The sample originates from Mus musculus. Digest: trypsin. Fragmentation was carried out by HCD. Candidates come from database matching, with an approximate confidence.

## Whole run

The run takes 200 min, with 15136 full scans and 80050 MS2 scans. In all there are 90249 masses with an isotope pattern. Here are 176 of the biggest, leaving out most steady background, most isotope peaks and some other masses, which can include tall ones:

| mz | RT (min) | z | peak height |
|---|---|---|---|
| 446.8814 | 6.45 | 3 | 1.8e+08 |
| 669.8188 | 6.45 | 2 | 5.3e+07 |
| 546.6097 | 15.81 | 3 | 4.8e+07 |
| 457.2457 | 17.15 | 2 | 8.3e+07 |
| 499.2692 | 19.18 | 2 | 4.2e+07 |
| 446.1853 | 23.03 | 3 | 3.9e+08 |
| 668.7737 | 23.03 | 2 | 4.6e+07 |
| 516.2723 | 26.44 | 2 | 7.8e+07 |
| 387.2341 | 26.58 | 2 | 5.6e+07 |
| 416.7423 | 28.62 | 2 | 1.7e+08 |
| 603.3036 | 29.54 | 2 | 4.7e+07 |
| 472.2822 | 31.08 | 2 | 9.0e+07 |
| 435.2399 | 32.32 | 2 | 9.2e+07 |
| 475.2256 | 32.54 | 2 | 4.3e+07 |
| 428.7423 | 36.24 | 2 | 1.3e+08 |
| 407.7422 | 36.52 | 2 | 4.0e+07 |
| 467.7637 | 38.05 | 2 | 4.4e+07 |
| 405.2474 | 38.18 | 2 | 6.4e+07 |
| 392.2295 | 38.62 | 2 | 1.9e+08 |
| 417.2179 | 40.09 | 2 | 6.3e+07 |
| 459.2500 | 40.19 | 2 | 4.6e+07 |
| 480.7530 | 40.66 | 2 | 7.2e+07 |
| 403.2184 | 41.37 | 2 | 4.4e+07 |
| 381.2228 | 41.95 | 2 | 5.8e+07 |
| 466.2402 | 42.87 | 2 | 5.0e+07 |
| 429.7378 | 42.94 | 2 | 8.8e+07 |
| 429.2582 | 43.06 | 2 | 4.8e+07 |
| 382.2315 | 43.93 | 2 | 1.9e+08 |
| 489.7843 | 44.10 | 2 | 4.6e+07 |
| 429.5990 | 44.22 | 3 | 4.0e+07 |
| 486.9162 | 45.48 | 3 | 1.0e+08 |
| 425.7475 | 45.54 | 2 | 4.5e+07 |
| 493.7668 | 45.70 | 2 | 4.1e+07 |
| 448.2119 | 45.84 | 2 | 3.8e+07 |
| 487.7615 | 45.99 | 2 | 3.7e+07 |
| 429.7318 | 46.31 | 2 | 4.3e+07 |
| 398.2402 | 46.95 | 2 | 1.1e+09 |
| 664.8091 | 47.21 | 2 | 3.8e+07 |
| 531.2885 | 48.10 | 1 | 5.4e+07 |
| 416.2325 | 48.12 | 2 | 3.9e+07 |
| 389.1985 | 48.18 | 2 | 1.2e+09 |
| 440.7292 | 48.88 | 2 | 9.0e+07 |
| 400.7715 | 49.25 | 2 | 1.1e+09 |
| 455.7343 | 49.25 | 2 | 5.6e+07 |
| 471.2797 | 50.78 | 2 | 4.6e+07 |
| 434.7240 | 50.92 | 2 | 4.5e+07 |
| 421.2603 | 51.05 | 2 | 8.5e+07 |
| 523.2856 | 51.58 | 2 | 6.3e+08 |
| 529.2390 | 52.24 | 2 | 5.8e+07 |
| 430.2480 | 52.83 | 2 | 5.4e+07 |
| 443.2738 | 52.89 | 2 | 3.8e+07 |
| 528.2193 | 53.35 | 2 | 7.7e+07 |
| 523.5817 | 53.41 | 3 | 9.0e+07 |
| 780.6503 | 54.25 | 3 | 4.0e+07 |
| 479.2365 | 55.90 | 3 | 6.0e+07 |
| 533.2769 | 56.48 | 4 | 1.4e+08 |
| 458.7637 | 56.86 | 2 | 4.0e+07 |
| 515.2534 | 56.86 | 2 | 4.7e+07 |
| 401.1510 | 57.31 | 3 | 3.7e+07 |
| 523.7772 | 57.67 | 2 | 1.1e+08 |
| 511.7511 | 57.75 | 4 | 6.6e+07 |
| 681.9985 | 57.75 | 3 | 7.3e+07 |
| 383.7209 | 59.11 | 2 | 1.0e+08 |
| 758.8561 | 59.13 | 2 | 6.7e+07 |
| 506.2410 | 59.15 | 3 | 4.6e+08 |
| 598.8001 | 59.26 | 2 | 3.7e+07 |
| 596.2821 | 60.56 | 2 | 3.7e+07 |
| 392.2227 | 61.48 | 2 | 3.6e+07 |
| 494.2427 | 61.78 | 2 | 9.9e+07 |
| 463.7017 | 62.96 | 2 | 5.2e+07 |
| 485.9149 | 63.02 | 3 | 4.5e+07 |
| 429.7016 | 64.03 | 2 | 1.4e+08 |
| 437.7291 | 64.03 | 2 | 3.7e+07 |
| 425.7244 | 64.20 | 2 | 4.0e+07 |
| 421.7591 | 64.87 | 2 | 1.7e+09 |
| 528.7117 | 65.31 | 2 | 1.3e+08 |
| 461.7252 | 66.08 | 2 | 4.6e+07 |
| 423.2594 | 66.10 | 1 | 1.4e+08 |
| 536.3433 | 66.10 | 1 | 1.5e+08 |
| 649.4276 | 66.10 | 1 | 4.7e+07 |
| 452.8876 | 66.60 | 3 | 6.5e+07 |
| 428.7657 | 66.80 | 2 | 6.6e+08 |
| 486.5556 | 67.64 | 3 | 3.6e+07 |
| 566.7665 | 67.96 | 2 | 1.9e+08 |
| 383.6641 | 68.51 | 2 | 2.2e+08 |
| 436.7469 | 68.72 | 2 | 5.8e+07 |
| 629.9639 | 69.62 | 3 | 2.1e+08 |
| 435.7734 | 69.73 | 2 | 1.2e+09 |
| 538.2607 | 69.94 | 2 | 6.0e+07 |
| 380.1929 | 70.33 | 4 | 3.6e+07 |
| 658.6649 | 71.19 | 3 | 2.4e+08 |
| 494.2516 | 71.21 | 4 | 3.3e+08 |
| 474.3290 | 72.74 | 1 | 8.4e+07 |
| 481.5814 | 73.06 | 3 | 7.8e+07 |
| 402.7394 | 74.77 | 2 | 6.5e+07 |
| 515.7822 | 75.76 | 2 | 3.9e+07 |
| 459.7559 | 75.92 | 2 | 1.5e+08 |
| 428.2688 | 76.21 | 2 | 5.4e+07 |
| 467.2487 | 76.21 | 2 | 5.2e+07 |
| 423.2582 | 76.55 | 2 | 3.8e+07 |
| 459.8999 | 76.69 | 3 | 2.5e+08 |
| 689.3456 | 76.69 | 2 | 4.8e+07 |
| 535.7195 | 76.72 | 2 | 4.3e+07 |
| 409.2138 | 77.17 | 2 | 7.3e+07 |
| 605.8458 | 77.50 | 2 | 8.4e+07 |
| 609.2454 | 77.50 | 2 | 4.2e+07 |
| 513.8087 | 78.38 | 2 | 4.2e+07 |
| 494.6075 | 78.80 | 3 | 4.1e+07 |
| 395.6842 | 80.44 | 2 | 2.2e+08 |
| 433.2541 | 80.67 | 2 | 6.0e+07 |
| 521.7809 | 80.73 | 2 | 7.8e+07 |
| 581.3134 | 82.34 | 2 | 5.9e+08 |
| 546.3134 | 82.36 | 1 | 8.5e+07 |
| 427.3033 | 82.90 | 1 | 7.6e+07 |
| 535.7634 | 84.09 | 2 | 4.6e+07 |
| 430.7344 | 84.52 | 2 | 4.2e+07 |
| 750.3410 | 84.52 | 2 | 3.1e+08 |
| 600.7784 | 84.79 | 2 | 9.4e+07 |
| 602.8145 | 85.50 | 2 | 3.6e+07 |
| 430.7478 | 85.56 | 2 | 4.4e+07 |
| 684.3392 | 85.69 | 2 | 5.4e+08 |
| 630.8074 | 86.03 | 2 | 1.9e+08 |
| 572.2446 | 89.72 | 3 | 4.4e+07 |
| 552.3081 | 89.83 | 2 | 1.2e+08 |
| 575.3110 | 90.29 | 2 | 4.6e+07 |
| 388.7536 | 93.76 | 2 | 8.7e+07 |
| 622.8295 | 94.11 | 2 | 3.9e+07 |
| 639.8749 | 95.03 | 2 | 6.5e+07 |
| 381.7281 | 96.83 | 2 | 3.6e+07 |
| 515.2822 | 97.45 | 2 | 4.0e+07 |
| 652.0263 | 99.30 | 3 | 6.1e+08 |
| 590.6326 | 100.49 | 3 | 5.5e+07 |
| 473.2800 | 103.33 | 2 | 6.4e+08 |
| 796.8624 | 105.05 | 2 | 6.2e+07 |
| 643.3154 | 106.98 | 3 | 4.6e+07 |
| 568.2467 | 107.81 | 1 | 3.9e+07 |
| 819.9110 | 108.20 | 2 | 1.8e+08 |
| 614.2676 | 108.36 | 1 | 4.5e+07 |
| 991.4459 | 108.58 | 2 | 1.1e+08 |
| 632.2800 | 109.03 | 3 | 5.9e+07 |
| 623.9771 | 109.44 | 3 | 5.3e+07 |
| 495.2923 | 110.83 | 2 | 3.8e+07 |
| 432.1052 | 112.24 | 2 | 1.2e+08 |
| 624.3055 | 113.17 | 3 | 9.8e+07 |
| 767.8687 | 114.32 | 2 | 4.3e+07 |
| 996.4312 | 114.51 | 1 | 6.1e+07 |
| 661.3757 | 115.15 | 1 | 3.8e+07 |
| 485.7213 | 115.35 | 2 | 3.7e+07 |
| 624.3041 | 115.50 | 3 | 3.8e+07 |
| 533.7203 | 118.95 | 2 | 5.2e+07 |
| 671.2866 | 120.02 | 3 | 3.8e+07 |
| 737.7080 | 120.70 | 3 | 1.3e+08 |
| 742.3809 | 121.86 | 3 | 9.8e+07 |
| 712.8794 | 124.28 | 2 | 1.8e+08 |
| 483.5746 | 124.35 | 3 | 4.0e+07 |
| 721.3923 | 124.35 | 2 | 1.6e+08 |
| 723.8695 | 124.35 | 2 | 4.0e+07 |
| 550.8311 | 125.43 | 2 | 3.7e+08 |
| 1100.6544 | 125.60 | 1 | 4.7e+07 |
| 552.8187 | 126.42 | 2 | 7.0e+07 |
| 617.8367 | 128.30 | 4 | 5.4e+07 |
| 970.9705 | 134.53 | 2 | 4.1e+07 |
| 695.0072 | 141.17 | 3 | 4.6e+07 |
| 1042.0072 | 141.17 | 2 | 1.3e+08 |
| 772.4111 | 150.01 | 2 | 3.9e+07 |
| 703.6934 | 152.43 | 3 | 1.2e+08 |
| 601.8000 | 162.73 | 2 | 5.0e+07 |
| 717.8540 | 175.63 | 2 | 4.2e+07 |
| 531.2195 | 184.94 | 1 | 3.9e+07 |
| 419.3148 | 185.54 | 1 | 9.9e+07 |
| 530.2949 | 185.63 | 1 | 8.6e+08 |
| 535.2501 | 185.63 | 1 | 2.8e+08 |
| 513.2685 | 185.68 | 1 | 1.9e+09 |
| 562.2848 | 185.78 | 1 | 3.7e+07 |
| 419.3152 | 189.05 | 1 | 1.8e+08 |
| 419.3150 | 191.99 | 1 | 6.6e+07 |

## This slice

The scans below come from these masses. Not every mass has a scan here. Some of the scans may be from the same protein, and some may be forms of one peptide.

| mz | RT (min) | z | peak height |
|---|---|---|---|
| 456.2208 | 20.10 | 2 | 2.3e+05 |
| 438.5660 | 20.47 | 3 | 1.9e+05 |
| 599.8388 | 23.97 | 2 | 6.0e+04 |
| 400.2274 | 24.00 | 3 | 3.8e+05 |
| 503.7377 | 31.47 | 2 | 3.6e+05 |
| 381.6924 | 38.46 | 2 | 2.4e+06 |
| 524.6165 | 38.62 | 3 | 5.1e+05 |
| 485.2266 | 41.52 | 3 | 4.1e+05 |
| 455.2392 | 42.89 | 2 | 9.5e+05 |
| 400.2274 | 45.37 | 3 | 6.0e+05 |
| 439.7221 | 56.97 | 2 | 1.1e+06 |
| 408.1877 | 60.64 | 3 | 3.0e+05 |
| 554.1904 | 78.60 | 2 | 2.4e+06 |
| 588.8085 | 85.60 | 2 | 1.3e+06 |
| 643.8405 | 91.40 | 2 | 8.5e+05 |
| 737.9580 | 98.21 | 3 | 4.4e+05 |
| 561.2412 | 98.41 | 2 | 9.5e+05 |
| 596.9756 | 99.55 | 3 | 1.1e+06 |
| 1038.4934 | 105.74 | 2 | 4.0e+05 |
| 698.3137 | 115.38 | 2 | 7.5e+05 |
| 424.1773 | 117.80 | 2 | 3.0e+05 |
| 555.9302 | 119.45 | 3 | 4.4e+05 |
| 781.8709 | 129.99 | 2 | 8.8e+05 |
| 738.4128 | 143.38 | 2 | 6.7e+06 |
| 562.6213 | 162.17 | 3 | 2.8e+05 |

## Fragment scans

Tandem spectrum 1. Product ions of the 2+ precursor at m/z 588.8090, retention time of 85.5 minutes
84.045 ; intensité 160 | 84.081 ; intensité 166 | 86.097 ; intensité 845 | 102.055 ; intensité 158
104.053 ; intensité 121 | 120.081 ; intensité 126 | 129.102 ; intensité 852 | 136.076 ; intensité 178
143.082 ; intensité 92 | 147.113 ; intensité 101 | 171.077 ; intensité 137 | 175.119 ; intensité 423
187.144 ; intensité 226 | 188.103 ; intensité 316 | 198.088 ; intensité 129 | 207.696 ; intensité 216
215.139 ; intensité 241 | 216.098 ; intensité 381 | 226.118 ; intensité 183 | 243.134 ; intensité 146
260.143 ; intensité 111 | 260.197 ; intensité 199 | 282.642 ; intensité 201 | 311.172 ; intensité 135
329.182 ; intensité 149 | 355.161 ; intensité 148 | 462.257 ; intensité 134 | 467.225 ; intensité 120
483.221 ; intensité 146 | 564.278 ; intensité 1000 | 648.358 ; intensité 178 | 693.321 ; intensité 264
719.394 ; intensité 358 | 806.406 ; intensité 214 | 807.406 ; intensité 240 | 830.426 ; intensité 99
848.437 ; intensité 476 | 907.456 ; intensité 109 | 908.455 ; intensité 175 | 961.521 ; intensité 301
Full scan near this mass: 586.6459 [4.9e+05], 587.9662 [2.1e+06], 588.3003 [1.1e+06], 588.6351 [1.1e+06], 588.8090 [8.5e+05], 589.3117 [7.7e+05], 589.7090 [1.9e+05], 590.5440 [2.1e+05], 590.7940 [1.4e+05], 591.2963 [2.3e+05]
Annotation: 129.102 y1-H2O; 86.097 immonium L/I; 848.437 y8; 216.098 b2; 719.394 y7; 188.103 a2; 961.521 y9; 260.197 y2; 648.358 y6; 84.081 immonium K-NH3; 84.045 immonium E-H2O; 102.055 immonium E; 329.182 b3; 311.172 b3-H2O; 462.257 y4; 198.088 b2-H2O; 147.113 y1; 830.426 y8-H2O
Proposed peptide: NTLEASVSDLK
Confidence in the match: secure
Not ruled out: n/a

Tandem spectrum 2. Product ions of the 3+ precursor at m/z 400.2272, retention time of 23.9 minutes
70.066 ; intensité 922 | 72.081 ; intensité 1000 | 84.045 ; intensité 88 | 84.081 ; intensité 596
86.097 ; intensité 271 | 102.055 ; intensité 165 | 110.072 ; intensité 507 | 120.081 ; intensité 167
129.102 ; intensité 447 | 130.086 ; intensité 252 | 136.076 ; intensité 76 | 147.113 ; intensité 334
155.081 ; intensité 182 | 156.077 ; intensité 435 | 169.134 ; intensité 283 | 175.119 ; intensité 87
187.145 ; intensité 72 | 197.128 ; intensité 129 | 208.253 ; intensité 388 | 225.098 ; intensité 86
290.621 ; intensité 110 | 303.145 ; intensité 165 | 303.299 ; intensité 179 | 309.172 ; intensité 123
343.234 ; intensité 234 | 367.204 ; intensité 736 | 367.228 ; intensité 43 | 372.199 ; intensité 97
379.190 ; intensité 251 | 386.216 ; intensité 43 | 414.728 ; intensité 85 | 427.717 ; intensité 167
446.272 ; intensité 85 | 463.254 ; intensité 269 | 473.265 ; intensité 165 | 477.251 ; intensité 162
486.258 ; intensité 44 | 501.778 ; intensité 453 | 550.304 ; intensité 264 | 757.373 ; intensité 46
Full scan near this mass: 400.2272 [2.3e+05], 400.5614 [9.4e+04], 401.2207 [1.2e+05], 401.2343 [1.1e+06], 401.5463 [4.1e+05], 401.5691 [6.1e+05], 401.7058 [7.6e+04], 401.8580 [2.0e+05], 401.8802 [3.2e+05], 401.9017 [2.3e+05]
Annotation: 72.081 immonium V; 70.066 immonium P; 367.204 y10^3+; 84.081 immonium K-NH3; 110.072 immonium H; 501.778 y9^2+; 129.102 y1-H2O; 147.113 y1; 169.134 a2; 550.304 y10^2+; 130.086 y1-NH3; 343.234 y3; 155.081 int(PG); 473.265 y8^2+; 477.251 b9^2+; 197.128 b2; 367.228 y6^2+
Proposed peptide: VPGPDRPHPVK
Confidence in the match: secure
Not ruled out: n/a

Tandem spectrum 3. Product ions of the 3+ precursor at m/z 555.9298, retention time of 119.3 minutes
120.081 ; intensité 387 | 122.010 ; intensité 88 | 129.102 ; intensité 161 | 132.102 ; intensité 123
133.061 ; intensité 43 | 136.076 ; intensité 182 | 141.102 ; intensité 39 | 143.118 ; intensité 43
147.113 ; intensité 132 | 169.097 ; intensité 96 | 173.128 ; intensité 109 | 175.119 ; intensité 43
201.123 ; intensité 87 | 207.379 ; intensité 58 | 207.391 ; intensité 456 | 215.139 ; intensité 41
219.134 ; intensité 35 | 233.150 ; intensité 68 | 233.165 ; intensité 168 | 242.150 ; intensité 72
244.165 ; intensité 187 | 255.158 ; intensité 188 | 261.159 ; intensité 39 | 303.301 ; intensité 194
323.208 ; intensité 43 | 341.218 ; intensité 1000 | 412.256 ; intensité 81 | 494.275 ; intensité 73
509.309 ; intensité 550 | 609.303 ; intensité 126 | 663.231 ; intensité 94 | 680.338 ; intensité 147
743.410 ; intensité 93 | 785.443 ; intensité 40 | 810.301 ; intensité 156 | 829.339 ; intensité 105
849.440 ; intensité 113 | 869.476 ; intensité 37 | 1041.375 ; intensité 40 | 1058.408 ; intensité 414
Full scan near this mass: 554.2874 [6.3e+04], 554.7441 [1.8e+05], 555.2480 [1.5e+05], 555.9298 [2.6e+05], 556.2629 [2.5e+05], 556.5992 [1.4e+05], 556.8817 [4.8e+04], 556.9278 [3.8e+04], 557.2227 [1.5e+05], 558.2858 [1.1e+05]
Annotation: 341.218 y3; 509.309 y5; 1058.408 b9; 120.081 immonium F; 255.158 y5^2+; 244.165 y2; 129.102 y1-H2O; 680.338 b6; 147.113 y1; 609.303 b5; 829.339 b7; 169.097 int(PA); 412.256 y4; 494.275 b4; 323.208 y3-H2O; 1041.375 b9-NH3; 141.102 int(PA-CO)
Proposed peptide: KFAFDAC[Methylthio]NDVPAPPK
Confidence in the match: secure
Not ruled out: n/a

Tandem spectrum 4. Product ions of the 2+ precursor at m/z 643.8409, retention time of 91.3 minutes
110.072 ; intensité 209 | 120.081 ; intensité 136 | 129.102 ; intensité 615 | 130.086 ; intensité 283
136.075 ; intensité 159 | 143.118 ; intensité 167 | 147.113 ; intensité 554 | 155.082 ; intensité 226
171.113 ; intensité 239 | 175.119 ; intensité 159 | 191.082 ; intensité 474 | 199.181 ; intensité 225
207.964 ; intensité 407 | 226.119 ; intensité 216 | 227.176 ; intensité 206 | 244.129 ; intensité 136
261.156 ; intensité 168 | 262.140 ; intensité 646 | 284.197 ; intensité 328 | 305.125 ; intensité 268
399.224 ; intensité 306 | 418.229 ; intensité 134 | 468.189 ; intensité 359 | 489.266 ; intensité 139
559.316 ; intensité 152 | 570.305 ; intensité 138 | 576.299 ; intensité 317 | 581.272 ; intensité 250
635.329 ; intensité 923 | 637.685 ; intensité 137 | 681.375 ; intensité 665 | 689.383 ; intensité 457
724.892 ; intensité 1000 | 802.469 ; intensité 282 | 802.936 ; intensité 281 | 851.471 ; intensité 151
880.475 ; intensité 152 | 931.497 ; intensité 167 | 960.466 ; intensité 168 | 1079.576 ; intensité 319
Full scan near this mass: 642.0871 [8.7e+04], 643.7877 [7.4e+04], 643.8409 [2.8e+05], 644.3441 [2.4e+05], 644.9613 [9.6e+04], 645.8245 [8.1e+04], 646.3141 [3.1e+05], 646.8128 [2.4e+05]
Annotation: no assignments
Proposed peptide: none found

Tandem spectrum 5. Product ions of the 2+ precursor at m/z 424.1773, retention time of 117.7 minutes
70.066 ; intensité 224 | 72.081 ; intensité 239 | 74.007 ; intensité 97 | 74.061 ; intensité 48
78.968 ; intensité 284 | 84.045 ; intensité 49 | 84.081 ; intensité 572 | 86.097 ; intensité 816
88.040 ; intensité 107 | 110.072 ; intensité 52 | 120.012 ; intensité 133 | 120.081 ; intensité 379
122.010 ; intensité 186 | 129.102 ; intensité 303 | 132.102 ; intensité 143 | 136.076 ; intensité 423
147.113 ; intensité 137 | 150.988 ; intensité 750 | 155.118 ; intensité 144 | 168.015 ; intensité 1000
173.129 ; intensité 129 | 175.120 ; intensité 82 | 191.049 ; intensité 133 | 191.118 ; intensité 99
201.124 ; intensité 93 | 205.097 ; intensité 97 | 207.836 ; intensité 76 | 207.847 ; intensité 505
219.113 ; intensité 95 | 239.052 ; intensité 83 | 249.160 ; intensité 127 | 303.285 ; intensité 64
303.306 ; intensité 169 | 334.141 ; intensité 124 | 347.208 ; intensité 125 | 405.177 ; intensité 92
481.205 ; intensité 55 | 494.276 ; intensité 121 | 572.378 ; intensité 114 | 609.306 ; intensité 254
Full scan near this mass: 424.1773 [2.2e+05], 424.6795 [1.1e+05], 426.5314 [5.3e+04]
Annotation: 168.015 y1; 84.081 immonium K-NH3; 120.081 immonium F; 609.306 b5; 347.208 b3; 334.141 int(AFD); 494.276 b4; 88.040 immonium D; 405.177 int(AFDA); 239.052 y2; 481.205 int(FAFD)
Proposed peptide: KFAFDAC[Methylthio]
Confidence in the match: probable
Not ruled out: n/a

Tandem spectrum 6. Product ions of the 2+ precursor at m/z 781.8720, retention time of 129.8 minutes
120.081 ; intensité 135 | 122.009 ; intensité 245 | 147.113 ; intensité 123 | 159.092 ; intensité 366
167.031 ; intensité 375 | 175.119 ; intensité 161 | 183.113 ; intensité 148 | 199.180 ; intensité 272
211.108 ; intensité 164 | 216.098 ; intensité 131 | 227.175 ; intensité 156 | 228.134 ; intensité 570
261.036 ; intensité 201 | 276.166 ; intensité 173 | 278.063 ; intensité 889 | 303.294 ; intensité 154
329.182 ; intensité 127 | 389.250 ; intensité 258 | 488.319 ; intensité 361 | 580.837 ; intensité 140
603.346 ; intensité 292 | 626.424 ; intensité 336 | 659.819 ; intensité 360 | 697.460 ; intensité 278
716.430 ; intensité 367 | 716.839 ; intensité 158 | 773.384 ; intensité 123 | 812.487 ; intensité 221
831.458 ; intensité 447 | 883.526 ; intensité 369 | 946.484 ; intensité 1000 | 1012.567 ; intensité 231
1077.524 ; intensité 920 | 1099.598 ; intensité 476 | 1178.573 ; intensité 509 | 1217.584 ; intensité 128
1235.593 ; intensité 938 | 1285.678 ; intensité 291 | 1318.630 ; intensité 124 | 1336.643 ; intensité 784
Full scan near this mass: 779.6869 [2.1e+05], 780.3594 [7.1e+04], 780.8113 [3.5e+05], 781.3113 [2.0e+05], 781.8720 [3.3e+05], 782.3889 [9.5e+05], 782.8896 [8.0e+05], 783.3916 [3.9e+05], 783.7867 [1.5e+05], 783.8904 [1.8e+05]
Annotation: 278.063 b2; 1099.598 y11; 883.526 y9; 159.092 immonium W; 626.424 y6; 1285.678 y12; 697.460 y7; 122.009 a1; 1012.567 y10; 812.487 y8; 261.036 b2-NH3; 147.113 y1
Proposed peptide: C[Methylthio]QWSEADAPLAVVK
Confidence in the match: secure
Not ruled out: n/a
Likely also present: LNTGTMDDLDVLTR/2 at m/z 782.39, with 175.119 y1; 228.134 b2; 276.166 y2; 329.182 b3; 389.250 y3; 488.319 y4; 603.346 y5; 716.430 y6; 831.458 y7; 946.484 y8; 1077.524 y9; 1178.573 y10; 1235.593 y11; 1336.643 y12

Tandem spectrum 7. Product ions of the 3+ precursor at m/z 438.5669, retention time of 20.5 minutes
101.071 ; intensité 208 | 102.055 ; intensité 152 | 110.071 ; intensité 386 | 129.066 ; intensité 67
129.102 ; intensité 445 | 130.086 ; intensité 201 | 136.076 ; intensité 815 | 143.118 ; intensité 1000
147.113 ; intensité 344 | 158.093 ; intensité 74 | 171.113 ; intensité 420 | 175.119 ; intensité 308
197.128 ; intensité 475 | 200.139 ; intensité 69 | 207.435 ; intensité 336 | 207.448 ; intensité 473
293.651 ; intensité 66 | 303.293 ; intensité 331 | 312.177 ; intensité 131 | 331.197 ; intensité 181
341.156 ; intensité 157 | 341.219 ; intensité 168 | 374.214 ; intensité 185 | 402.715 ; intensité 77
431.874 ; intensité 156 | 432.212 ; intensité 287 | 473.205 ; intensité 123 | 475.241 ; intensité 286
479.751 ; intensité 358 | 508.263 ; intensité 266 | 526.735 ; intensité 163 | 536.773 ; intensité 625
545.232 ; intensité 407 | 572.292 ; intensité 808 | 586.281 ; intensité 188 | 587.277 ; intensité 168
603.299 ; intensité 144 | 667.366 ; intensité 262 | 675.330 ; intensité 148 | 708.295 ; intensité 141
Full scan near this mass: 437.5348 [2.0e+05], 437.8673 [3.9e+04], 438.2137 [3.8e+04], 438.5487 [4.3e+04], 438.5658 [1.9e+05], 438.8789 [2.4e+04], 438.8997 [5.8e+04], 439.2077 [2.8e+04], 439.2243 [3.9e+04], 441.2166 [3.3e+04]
Annotation: 143.118 a2; 572.292 y13^2+; 536.773 y12^2+; 171.113 b2; 110.071 immonium H; 479.751 y10^2+; 175.119 y1; 508.263 y11^2+; 667.366 y7; 101.071 int(AG-CO); 374.214 y4; 402.715 y8^2+; 158.093 y1-NH3; 129.066 int(AG)
Proposed peptide: GLAGGPGHGHVAAGR
Confidence in the match: secure
Not ruled out: n/a

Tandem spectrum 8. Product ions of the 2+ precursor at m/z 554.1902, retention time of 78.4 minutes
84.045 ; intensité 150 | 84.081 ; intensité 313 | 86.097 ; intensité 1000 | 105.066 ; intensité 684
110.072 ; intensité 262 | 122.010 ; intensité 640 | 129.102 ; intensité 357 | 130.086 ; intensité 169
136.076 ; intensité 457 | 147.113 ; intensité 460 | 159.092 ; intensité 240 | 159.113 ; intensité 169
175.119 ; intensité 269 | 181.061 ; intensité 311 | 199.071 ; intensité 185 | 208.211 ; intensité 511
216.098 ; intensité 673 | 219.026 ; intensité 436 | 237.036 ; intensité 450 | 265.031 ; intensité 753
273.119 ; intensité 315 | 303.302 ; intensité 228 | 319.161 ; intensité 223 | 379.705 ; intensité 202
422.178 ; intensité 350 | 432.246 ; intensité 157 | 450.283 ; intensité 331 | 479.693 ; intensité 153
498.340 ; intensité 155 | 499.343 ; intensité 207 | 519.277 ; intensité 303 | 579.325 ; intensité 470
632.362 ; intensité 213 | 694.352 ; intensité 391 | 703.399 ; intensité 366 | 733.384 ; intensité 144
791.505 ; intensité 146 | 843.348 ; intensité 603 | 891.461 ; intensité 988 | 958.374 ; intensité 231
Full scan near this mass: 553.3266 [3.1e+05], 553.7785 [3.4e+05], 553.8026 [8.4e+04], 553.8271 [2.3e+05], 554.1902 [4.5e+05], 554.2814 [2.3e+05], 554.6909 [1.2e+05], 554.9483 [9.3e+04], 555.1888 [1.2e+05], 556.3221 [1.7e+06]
Annotation: 265.031 b2; 843.348 y6; 237.036 a2; 694.352 y5; 422.178 y6^2+; 450.283 y3; 84.081 immonium K-NH3; 175.119 y1; 84.045 immonium E-H2O
Proposed peptide: DC[Methylthio]C[Methylthio]EDFKR
Confidence in the match: probable
Not ruled out: n/a
Likely also present: SQGMALSLGDK/2 at m/z 553.78, with 147.113 y1; 216.098 b2; 273.119 b3; 319.161 y3; 432.246 y4; 519.277 y5; 632.362 y6; 703.399 y7; 891.461 y9

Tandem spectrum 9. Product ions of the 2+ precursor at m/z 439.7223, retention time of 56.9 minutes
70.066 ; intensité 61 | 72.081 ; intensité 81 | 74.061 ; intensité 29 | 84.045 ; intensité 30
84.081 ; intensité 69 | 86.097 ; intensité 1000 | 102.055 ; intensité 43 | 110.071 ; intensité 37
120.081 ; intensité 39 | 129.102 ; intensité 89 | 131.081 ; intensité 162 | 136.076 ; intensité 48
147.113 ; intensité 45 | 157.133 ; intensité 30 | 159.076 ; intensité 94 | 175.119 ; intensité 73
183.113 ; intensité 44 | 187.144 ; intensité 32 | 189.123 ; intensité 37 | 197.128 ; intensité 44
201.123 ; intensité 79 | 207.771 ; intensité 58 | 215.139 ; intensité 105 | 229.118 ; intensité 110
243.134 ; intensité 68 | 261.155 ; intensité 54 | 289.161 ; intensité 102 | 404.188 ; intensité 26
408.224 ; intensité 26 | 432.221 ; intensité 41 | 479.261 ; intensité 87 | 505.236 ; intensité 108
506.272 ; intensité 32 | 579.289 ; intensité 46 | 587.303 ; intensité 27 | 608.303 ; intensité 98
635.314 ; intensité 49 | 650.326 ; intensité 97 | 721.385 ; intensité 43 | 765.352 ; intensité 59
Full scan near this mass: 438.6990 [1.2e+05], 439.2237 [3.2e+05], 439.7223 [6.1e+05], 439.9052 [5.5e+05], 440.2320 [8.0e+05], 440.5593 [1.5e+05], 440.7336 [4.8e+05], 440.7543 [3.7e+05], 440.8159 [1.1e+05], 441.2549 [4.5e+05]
Annotation: 86.097 immonium L/I; 229.118 b2; 650.326 y5; 201.123 a2; 175.119 y1; 765.352 y6; 579.289 y4; 102.055 immonium E; 432.221 y3; 120.081 immonium F; 84.045 immonium E-H2O
Proposed peptide: LDAFQER
Confidence in the match: secure
Not ruled out: n/a

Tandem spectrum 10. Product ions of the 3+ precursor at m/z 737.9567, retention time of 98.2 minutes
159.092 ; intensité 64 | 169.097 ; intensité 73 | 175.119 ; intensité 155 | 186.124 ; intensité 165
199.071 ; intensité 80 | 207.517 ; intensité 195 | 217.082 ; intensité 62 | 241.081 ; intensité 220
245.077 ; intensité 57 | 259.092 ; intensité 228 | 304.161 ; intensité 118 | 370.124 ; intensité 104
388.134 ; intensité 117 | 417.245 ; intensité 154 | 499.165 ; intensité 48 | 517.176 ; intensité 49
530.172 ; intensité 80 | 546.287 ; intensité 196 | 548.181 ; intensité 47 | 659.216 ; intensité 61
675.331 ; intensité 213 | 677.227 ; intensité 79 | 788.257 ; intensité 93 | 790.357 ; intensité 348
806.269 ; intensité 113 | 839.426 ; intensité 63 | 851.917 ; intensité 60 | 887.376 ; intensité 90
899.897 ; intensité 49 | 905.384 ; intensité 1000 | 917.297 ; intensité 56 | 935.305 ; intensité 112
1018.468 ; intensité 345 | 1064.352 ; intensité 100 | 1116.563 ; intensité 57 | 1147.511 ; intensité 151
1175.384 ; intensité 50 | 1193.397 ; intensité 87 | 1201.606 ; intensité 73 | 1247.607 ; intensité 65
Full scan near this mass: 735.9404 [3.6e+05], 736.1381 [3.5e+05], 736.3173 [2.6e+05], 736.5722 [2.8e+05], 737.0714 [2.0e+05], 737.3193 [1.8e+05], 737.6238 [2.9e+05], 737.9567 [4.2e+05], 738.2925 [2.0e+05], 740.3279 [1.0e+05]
Annotation: no assignments
Proposed peptide: no peptide assigned

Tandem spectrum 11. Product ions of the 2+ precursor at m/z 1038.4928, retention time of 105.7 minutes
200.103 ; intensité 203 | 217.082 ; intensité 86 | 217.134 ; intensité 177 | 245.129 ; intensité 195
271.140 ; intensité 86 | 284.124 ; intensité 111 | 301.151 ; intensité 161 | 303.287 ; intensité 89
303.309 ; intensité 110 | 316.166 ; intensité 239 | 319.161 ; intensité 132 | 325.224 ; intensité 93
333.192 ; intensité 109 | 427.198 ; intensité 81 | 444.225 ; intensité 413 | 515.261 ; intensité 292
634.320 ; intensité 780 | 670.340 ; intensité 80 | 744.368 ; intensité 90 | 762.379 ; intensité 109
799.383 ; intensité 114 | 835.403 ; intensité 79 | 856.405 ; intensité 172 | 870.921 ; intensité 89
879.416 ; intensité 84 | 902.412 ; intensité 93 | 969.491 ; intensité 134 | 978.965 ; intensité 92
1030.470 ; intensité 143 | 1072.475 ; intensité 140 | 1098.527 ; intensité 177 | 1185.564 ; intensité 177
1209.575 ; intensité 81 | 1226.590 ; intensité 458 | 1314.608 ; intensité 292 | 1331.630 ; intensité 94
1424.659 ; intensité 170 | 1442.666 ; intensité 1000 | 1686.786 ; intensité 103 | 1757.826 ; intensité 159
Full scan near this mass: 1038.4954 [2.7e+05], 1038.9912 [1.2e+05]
Annotation: 1442.666 b13; 634.320 y6; 444.225 int(QPFA); 515.261 int(PFAQA); 1314.608 b12; 316.166 int(PFA); 200.103 int(AQ); 245.129 int(PF); 1185.564 b11; 217.134 int(PF-CO); 856.405 b8; 1424.659 b13-H2O; 301.151 y3-H2O; 1757.826 b16; 1072.475 b10; 319.161 y3; 799.383 b7; 762.379 y7; 1686.786 b15; 325.224 int(PVK); 978.965 b18^2+; 744.368 y7-H2O; 217.082 b2; 271.140 int(AQA); 879.416 b16^2+; 670.340 b6
Proposed peptide: SEPVKEEGSELEQPFAQAT
Confidence in the match: secure
Not ruled out: n/a

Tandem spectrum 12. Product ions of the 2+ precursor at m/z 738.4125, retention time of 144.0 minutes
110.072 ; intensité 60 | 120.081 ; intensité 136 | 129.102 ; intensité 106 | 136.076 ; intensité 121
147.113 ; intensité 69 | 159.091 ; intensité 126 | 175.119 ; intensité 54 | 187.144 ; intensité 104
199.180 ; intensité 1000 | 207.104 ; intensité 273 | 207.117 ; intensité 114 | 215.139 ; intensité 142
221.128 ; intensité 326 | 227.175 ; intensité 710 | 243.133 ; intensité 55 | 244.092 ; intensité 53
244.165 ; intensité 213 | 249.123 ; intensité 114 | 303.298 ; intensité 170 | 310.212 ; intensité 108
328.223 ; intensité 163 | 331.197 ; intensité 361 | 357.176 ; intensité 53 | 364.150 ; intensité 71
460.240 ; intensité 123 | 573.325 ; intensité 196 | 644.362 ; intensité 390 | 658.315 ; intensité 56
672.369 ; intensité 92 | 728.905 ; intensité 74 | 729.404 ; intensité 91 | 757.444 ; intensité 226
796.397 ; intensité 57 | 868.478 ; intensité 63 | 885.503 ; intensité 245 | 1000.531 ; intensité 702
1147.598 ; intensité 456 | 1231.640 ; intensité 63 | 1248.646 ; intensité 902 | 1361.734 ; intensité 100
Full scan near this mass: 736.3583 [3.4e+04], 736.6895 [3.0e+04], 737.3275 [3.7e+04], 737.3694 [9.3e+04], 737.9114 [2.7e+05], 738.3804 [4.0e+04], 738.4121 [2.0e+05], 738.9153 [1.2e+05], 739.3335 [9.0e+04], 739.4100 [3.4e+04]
Annotation: no assignments
Proposed peptide: no confident match

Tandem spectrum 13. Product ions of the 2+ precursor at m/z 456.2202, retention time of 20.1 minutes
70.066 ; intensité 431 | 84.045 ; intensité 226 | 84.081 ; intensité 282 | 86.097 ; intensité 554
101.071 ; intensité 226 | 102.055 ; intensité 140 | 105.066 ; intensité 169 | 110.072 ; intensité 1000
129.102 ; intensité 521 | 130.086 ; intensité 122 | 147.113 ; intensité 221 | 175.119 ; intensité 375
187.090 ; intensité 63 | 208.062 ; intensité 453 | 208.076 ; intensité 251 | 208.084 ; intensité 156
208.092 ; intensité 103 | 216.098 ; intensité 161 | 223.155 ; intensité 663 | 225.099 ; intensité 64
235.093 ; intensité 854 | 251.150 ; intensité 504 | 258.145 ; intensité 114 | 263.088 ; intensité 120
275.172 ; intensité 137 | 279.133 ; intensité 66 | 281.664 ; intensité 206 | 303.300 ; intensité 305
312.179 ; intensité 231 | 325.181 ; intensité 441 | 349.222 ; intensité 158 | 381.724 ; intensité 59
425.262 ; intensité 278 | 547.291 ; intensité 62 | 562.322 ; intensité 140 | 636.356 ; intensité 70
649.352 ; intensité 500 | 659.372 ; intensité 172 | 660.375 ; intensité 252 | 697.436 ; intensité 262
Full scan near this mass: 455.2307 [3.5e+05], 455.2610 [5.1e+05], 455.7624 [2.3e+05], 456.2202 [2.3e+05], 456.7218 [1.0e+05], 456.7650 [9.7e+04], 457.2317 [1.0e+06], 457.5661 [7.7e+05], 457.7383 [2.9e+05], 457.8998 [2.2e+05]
Annotation: 110.072 immonium H; 235.093 a2; 223.155 int(HL-CO); 86.097 immonium L/I; 251.150 int(HL); 649.352 y5; 325.181 y5^2+; 175.119 y1; 425.262 y3; 312.179 y2; 281.664 y4^2+; 562.322 y4; 263.088 b2; 225.099 int(SH); 381.724 y6^2+
Proposed peptide: C[Methylthio]ISHLHR
Confidence in the match: secure
Not ruled out: n/a

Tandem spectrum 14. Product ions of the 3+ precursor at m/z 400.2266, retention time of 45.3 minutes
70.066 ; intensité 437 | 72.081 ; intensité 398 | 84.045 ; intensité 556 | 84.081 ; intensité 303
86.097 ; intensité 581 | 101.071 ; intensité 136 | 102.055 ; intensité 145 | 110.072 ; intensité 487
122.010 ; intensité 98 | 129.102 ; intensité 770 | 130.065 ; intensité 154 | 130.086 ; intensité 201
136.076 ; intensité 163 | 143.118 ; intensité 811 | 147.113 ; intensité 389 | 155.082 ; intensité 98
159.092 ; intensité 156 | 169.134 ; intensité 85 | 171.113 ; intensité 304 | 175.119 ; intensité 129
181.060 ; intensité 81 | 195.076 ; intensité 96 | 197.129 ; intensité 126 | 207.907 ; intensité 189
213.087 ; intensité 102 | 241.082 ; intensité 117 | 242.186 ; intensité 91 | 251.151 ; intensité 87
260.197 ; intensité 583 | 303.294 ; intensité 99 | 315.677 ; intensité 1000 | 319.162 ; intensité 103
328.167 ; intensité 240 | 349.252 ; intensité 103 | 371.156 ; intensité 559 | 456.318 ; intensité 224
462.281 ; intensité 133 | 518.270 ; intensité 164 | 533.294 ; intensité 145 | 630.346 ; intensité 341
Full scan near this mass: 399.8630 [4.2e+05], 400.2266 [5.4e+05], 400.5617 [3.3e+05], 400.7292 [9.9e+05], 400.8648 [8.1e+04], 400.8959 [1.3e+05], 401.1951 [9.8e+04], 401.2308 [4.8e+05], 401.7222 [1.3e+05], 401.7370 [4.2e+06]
Annotation: 129.102 y1-H2O; 260.197 y2; 86.097 immonium L/I; 84.045 immonium E-H2O; 70.066 immonium P; 72.081 immonium V; 147.113 y1; 84.081 immonium K-NH3; 456.318 y4; 130.086 y1-NH3; 518.270 b9-NH3^2+; 102.055 a1; 101.071 immonium Q; 462.281 y8-NH3^2+; 241.082 b2-H2O; 349.252 y6^2+; 242.186 y2-H2O
Proposed peptide: EEQDIKPVIK
Confidence in the match: probable
Not ruled out: n/a

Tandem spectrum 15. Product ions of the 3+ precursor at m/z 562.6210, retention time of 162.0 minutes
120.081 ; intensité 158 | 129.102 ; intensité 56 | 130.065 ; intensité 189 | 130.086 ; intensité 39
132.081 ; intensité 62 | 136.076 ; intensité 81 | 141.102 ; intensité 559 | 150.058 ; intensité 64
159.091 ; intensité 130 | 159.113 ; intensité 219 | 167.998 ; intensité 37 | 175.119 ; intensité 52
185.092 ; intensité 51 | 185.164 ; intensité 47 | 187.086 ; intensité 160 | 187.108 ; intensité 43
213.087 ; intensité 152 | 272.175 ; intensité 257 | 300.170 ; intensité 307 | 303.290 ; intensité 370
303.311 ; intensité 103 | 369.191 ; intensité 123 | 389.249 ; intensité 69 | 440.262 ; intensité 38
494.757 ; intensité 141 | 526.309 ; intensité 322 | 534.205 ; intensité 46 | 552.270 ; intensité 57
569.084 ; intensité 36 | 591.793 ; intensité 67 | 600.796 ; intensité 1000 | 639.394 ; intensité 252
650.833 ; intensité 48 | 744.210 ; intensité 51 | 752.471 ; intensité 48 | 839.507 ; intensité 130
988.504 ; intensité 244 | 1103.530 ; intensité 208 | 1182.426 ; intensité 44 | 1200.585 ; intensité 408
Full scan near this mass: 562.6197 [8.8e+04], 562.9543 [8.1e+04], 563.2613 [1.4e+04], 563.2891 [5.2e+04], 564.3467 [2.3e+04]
Annotation: 600.796 y10^2+; 1200.585 y10; 526.309 y4; 300.170 b2; 272.175 a2; 639.394 y5; 988.504 y8; 159.113 int(SV-CO); 1103.530 y9; 213.087 int(PD); 494.757 y8^2+; 159.091 immonium W; 839.507 y7; 369.191 b3-H2O; 389.249 y3; 591.793 y10-H2O^2+; 552.270 y9^2+; 175.119 y1; 185.092 int(PD-CO); 752.471 y6; 187.108 int(SV)
Proposed peptide: LWSVPDC[Methylthio]SLLHTLR
Confidence in the match: secure
Not ruled out: n/a

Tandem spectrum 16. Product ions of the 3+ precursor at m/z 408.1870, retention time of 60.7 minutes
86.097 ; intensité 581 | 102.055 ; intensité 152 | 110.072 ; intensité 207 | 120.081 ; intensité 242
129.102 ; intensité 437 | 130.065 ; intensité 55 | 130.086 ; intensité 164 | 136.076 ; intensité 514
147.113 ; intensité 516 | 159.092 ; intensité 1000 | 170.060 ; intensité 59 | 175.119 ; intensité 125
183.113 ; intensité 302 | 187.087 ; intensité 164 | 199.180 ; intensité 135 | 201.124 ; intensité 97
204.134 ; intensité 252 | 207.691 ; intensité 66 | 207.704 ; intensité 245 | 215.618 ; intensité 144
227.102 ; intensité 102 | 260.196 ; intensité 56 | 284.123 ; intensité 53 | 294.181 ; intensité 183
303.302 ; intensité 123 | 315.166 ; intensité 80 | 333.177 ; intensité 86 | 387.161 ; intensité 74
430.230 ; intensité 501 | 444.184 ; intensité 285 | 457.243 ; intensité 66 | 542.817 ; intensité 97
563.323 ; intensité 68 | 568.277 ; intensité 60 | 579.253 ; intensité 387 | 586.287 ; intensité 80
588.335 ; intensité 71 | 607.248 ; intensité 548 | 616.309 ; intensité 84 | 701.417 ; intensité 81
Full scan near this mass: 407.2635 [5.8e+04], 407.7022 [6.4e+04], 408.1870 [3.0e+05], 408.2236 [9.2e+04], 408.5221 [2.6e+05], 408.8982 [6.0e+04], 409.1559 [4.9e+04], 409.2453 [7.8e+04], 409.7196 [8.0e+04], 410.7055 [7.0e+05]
Annotation: 159.092 immonium W; 607.248 b5; 147.113 y1; 136.076 immonium Y; 430.230 y4; 129.102 y1-H2O; 579.253 a5; 444.184 b4; 204.134 y2; 130.086 y1-NH3; 102.055 immonium E; 215.618 y4^2+; 227.102 int(PE); 333.177 y3; 616.309 y5; 315.166 y3-H2O; 387.161 b3; 284.123 int(PEG)
Proposed peptide: RDDGYWPEGK
Confidence in the match: secure
Not ruled out: n/a

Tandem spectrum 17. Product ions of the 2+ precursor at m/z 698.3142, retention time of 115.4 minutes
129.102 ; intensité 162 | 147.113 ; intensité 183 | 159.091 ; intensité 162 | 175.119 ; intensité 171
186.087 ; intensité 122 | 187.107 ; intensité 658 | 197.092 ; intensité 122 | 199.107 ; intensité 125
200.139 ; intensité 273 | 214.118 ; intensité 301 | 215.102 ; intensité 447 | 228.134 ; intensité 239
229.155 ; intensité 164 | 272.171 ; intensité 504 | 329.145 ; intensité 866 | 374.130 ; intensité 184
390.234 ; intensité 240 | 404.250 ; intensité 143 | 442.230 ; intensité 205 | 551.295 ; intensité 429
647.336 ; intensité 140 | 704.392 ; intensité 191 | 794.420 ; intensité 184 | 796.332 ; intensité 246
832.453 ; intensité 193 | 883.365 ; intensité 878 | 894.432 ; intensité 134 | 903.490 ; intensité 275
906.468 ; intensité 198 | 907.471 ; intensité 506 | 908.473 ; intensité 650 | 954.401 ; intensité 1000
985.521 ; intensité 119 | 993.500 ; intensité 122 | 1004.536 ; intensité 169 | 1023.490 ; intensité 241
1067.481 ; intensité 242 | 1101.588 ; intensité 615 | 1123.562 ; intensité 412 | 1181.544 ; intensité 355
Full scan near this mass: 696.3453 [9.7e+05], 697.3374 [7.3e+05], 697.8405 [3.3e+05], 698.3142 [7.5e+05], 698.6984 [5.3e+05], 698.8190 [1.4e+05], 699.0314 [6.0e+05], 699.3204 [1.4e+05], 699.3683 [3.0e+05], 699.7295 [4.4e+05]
Annotation: 954.401 y10; 883.365 y9; 329.145 b3; 187.107 a2; 215.102 b2; 214.118 int(VN); 200.139 int(NL-CO); 796.332 y8; 1067.481 y11; 390.234 y4; 228.134 int(NL); 442.230 b4; 147.113 y1; 229.155 y2-NH3; 129.102 y1-H2O; 647.336 y7; 197.092 b2-H2O
Proposed peptide: DVNLASC[Methylthio]AADGSVK
Confidence in the match: secure
Not ruled out: n/a
Likely also present: GQAGPPESLGVPTAQETSVLR/3 at m/z 698.70, with 175.119 y1; 186.087 b2; 704.392 y6; 832.453 y7; 894.432 b10; 903.490 y8; 993.500 b11; 1004.536 y9; 1101.588 y10

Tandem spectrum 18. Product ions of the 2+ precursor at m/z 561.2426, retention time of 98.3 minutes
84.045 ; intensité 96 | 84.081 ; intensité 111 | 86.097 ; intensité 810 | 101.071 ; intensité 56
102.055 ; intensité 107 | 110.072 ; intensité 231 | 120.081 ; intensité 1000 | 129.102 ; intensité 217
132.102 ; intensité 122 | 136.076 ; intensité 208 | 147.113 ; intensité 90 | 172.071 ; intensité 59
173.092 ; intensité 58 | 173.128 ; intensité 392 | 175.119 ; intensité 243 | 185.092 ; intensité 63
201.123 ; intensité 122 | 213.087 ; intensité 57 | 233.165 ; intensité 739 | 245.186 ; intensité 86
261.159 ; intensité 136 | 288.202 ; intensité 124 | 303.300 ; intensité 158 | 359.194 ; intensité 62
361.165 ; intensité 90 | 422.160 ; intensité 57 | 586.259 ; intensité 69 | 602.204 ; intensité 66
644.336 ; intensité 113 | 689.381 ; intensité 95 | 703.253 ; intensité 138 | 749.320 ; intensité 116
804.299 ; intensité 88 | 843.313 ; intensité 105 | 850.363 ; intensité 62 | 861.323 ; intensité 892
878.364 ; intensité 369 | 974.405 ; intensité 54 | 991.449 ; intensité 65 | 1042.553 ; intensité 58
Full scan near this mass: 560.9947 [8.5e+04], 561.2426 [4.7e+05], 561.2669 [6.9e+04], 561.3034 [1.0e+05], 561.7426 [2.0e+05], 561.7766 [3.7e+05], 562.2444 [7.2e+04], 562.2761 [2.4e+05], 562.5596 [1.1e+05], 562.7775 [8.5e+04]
Annotation: 120.081 immonium F; 861.323 y7; 86.097 immonium L/I; 233.165 a2; 175.119 y1; 136.076 immonium Y; 703.253 y5; 261.159 b2; 843.313 y7-H2O; 804.299 y6; 602.204 y4; 422.160 y7-H2O^2+; 974.405 y8
Proposed peptide: FLGTTC[Methylthio]YDR
Confidence in the match: secure
Not ruled out: n/a

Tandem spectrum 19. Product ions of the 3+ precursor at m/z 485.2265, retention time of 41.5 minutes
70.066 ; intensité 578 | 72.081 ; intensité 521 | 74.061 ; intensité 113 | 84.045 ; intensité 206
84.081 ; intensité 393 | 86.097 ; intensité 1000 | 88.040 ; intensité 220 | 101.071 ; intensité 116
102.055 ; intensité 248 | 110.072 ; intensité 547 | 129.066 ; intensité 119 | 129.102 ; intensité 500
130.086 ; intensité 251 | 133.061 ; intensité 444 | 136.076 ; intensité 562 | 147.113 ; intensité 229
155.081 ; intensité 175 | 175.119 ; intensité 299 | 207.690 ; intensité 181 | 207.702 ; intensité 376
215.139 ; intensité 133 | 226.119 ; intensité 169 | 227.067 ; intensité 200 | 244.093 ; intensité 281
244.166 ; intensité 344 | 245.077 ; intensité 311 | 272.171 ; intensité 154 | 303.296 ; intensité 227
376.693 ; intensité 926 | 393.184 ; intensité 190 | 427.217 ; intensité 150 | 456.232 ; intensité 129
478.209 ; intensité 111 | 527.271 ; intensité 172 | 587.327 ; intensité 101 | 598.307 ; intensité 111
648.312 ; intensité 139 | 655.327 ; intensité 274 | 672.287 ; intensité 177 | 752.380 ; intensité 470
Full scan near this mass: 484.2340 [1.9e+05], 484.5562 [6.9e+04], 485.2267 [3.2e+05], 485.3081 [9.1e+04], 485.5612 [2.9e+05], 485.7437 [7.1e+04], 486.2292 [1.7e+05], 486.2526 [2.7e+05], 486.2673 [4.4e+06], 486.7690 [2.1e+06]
Annotation: 86.097 immonium L/I; 376.693 y8^2+; 70.066 immonium P; 110.072 immonium H; 752.380 y8; 245.077 int(DE); 175.119 y1; 244.093 b2; 655.327 y7; 102.055 immonium E; 88.040 a1; 84.045 immonium E-H2O; 227.067 b2-NH3; 155.081 int(PG); 527.271 y5; 226.119 int(PGA); 427.217 y9^2+; 215.139 int(LT); 456.232 y4; 129.066 int(GA); 101.071 immonium Q; 74.061 immonium T; 598.307 y6
Proposed peptide: DQDELTPGAAGHSR
Confidence in the match: secure
Not ruled out: n/a

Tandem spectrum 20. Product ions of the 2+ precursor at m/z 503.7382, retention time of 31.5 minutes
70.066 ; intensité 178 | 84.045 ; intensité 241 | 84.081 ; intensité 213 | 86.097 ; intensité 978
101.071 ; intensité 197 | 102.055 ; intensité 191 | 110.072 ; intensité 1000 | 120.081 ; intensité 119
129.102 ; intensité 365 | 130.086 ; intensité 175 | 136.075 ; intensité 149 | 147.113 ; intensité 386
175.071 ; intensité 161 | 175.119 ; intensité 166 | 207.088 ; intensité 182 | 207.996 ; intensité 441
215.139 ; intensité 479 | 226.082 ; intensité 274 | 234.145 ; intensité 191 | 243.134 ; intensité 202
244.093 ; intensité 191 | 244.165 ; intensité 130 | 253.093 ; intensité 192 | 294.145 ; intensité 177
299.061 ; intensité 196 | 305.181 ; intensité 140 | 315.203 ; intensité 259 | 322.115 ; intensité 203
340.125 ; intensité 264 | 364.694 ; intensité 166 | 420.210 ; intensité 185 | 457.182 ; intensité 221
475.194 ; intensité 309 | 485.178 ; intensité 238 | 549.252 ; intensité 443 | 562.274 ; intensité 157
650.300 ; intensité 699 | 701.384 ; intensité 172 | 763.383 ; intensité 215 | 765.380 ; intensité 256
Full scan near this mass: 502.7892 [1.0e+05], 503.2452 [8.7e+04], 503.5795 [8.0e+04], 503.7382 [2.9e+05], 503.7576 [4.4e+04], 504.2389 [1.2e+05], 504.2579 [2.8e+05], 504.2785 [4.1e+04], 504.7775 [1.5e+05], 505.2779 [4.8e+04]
Annotation: 86.097 immonium L/I; 650.300 y6; 549.252 y5; 147.113 y1; 129.102 y1-H2O; 226.082 b2-H2O; 84.045 immonium E-H2O; 763.383 y7; 84.081 immonium K-NH3; 234.145 y2; 244.093 b2; 102.055 a1; 420.210 y4; 130.086 y1-NH3; 305.181 y3
Proposed peptide: ENLTEDASK
Confidence in the match: secure
Not ruled out: n/a

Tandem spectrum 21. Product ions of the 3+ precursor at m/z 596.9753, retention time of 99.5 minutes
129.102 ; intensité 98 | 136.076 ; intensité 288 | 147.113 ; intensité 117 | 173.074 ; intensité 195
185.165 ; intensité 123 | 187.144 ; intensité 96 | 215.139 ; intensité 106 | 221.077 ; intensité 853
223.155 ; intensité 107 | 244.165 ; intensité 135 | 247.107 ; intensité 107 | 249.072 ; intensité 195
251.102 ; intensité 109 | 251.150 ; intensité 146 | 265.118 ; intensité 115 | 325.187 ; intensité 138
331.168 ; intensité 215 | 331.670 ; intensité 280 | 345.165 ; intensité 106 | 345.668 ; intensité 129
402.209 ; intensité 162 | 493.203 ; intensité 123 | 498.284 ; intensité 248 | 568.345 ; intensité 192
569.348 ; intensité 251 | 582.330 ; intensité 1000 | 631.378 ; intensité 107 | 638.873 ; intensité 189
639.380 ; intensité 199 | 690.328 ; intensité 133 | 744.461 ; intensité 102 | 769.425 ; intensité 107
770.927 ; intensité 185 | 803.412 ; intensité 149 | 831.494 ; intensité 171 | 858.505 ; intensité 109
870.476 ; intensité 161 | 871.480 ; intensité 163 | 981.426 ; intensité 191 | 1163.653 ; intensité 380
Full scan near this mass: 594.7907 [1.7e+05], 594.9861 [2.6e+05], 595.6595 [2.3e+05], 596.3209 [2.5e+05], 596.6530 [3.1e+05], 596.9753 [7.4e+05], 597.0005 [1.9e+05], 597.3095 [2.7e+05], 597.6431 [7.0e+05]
Annotation: 582.330 y11^2+; 221.077 a2; 1163.653 y11; 136.076 immonium Y; 498.284 y9^2+; 639.380 y12^2+ isotope; 249.072 b2; 638.873 y12^2+; 770.927 y14^2+; 147.113 y1; 265.118 int(YT); 858.505 y8; 247.107 int(YT-H2O); 215.139 int(TI); 129.102 y1-H2O; 187.144 int(TI-CO)
Proposed peptide: C[Methylthio]VYTIPAHQNLVTGVK
Confidence in the match: probable
Not ruled out: n/a

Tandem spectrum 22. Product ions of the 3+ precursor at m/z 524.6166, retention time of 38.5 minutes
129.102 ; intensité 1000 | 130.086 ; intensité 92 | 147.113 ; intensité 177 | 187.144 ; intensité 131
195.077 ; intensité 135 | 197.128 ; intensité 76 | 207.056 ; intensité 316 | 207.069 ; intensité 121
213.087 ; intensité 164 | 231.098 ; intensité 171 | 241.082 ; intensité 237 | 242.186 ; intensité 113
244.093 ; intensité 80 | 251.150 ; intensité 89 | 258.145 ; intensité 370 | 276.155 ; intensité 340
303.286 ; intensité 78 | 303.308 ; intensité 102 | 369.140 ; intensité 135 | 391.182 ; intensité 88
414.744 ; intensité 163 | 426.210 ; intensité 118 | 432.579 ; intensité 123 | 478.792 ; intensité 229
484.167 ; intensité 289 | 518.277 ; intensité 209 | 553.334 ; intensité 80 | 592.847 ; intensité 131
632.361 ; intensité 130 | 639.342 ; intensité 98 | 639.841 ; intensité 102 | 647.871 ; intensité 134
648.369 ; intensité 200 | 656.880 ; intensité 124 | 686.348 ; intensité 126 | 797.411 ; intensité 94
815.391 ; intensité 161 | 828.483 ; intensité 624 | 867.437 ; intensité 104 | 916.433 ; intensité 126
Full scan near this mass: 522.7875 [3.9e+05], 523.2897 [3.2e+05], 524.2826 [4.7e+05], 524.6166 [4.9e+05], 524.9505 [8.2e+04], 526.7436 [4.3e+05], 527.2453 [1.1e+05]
Annotation: 129.102 y1-H2O; 828.483 y7; 258.145 y2-H2O; 276.155 y2; 484.167 b4-H2O; 241.082 b2-H2O; 478.792 y8^2+; 518.277 parent-H2O^3+; 648.369 y11-NH3^2+; 147.113 y1; 231.098 a2; 414.744 y7^2+; 369.140 b3-H2O; 647.871 y11-H2O^2+; 592.847 y10^2+; 632.361 y5; 656.880 y11^2+; 242.186 int(IK); 639.841 b11-H2O^2+ isotope; 639.342 b11-H2O^2+; 130.086 y1-NH3; 391.182 y3; 244.093 int(QD); 553.334 int(PVIKD); 197.128 int(PV)
Proposed peptide: EEQDIKPVIKDEK picked at isotope +1
Confidence in the match: secure
Not ruled out: n/a

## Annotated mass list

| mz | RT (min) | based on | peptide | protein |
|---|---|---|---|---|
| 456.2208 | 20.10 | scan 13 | C[Methylthio]ISHLHR | Safb2 (or a close relative) |
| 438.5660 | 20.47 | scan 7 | GLAGGPGHGHVAAGR | Safb2 |
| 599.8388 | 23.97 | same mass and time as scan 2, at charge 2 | VPGPDRPHPVK | Safb2 |
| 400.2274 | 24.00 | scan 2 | VPGPDRPHPVK | Safb2 |
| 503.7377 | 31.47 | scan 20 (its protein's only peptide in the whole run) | ENLTEDASK | Fancd2 (rests on one peptide) |
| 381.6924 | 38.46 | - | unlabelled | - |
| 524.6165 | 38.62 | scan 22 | EEQDIKPVIKDEK picked at isotope +1 | Safb2 |
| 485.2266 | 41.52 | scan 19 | DQDELTPGAAGHSR | Safb2 |
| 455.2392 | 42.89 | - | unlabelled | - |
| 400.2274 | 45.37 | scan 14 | EEQDIKPVIK | Safb2 |
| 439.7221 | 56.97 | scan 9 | LDAFQER | Safb2 |
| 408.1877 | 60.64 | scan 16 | RDDGYWPEGK | Safb2 |
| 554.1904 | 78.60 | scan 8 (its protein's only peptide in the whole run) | DC[Methylthio]C[Methylthio]EDFKR | Zmym3 (rests on one peptide) |
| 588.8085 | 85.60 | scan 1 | NTLEASVSDLK | Safb2 |
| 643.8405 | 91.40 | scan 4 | unlabelled | - |
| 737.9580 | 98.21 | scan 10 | unlabelled | - |
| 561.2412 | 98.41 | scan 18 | FLGTTC[Methylthio]YDR | Prpf4 |
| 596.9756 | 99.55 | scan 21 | C[Methylthio]VYTIPAHQNLVTGVK | Prpf4 |
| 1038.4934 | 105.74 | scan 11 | SEPVKEEGSELEQPFAQAT | Safb2 (or a close relative) |
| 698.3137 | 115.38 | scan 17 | DVNLASC[Methylthio]AADGSVK | Prpf4 |
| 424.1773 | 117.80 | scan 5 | KFAFDAC[Methylthio] | Safb2 (or a close relative) |
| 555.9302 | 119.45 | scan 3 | KFAFDAC[Methylthio]NDVPAPPK | Safb2 (or a close relative) |
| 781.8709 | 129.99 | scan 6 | C[Methylthio]QWSEADAPLAVVK | Safb2 (or a close relative) |
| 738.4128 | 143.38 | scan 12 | unlabelled | - |
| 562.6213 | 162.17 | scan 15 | LWSVPDC[Methylthio]SLLHTLR | Prpf4 |

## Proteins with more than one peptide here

- Scans 1, 2, 3, 5, 6, 7, 9, 11, 13, 14, 16, 19 and 22: 13 peptides of Scaffold attachment factor B2 (Safb2, Q80YR5). These scans cover residues 184-194, 221-239, 297-310, 399-413, 430-442, 508-514, 548-558, 588-601, 693-699, 780-789 and 925-939 of its 991 residues. 5 of the peptides could also come from a close relative.
- Scans 15, 17, 18 and 21: 4 peptides of U4/U6 small nuclear ribonucleoprotein Prp4 (Prpf4, Q9DAW6). These scans cover residues 256-269, 292-305, 336-344 and 440-455 of its 521 residues.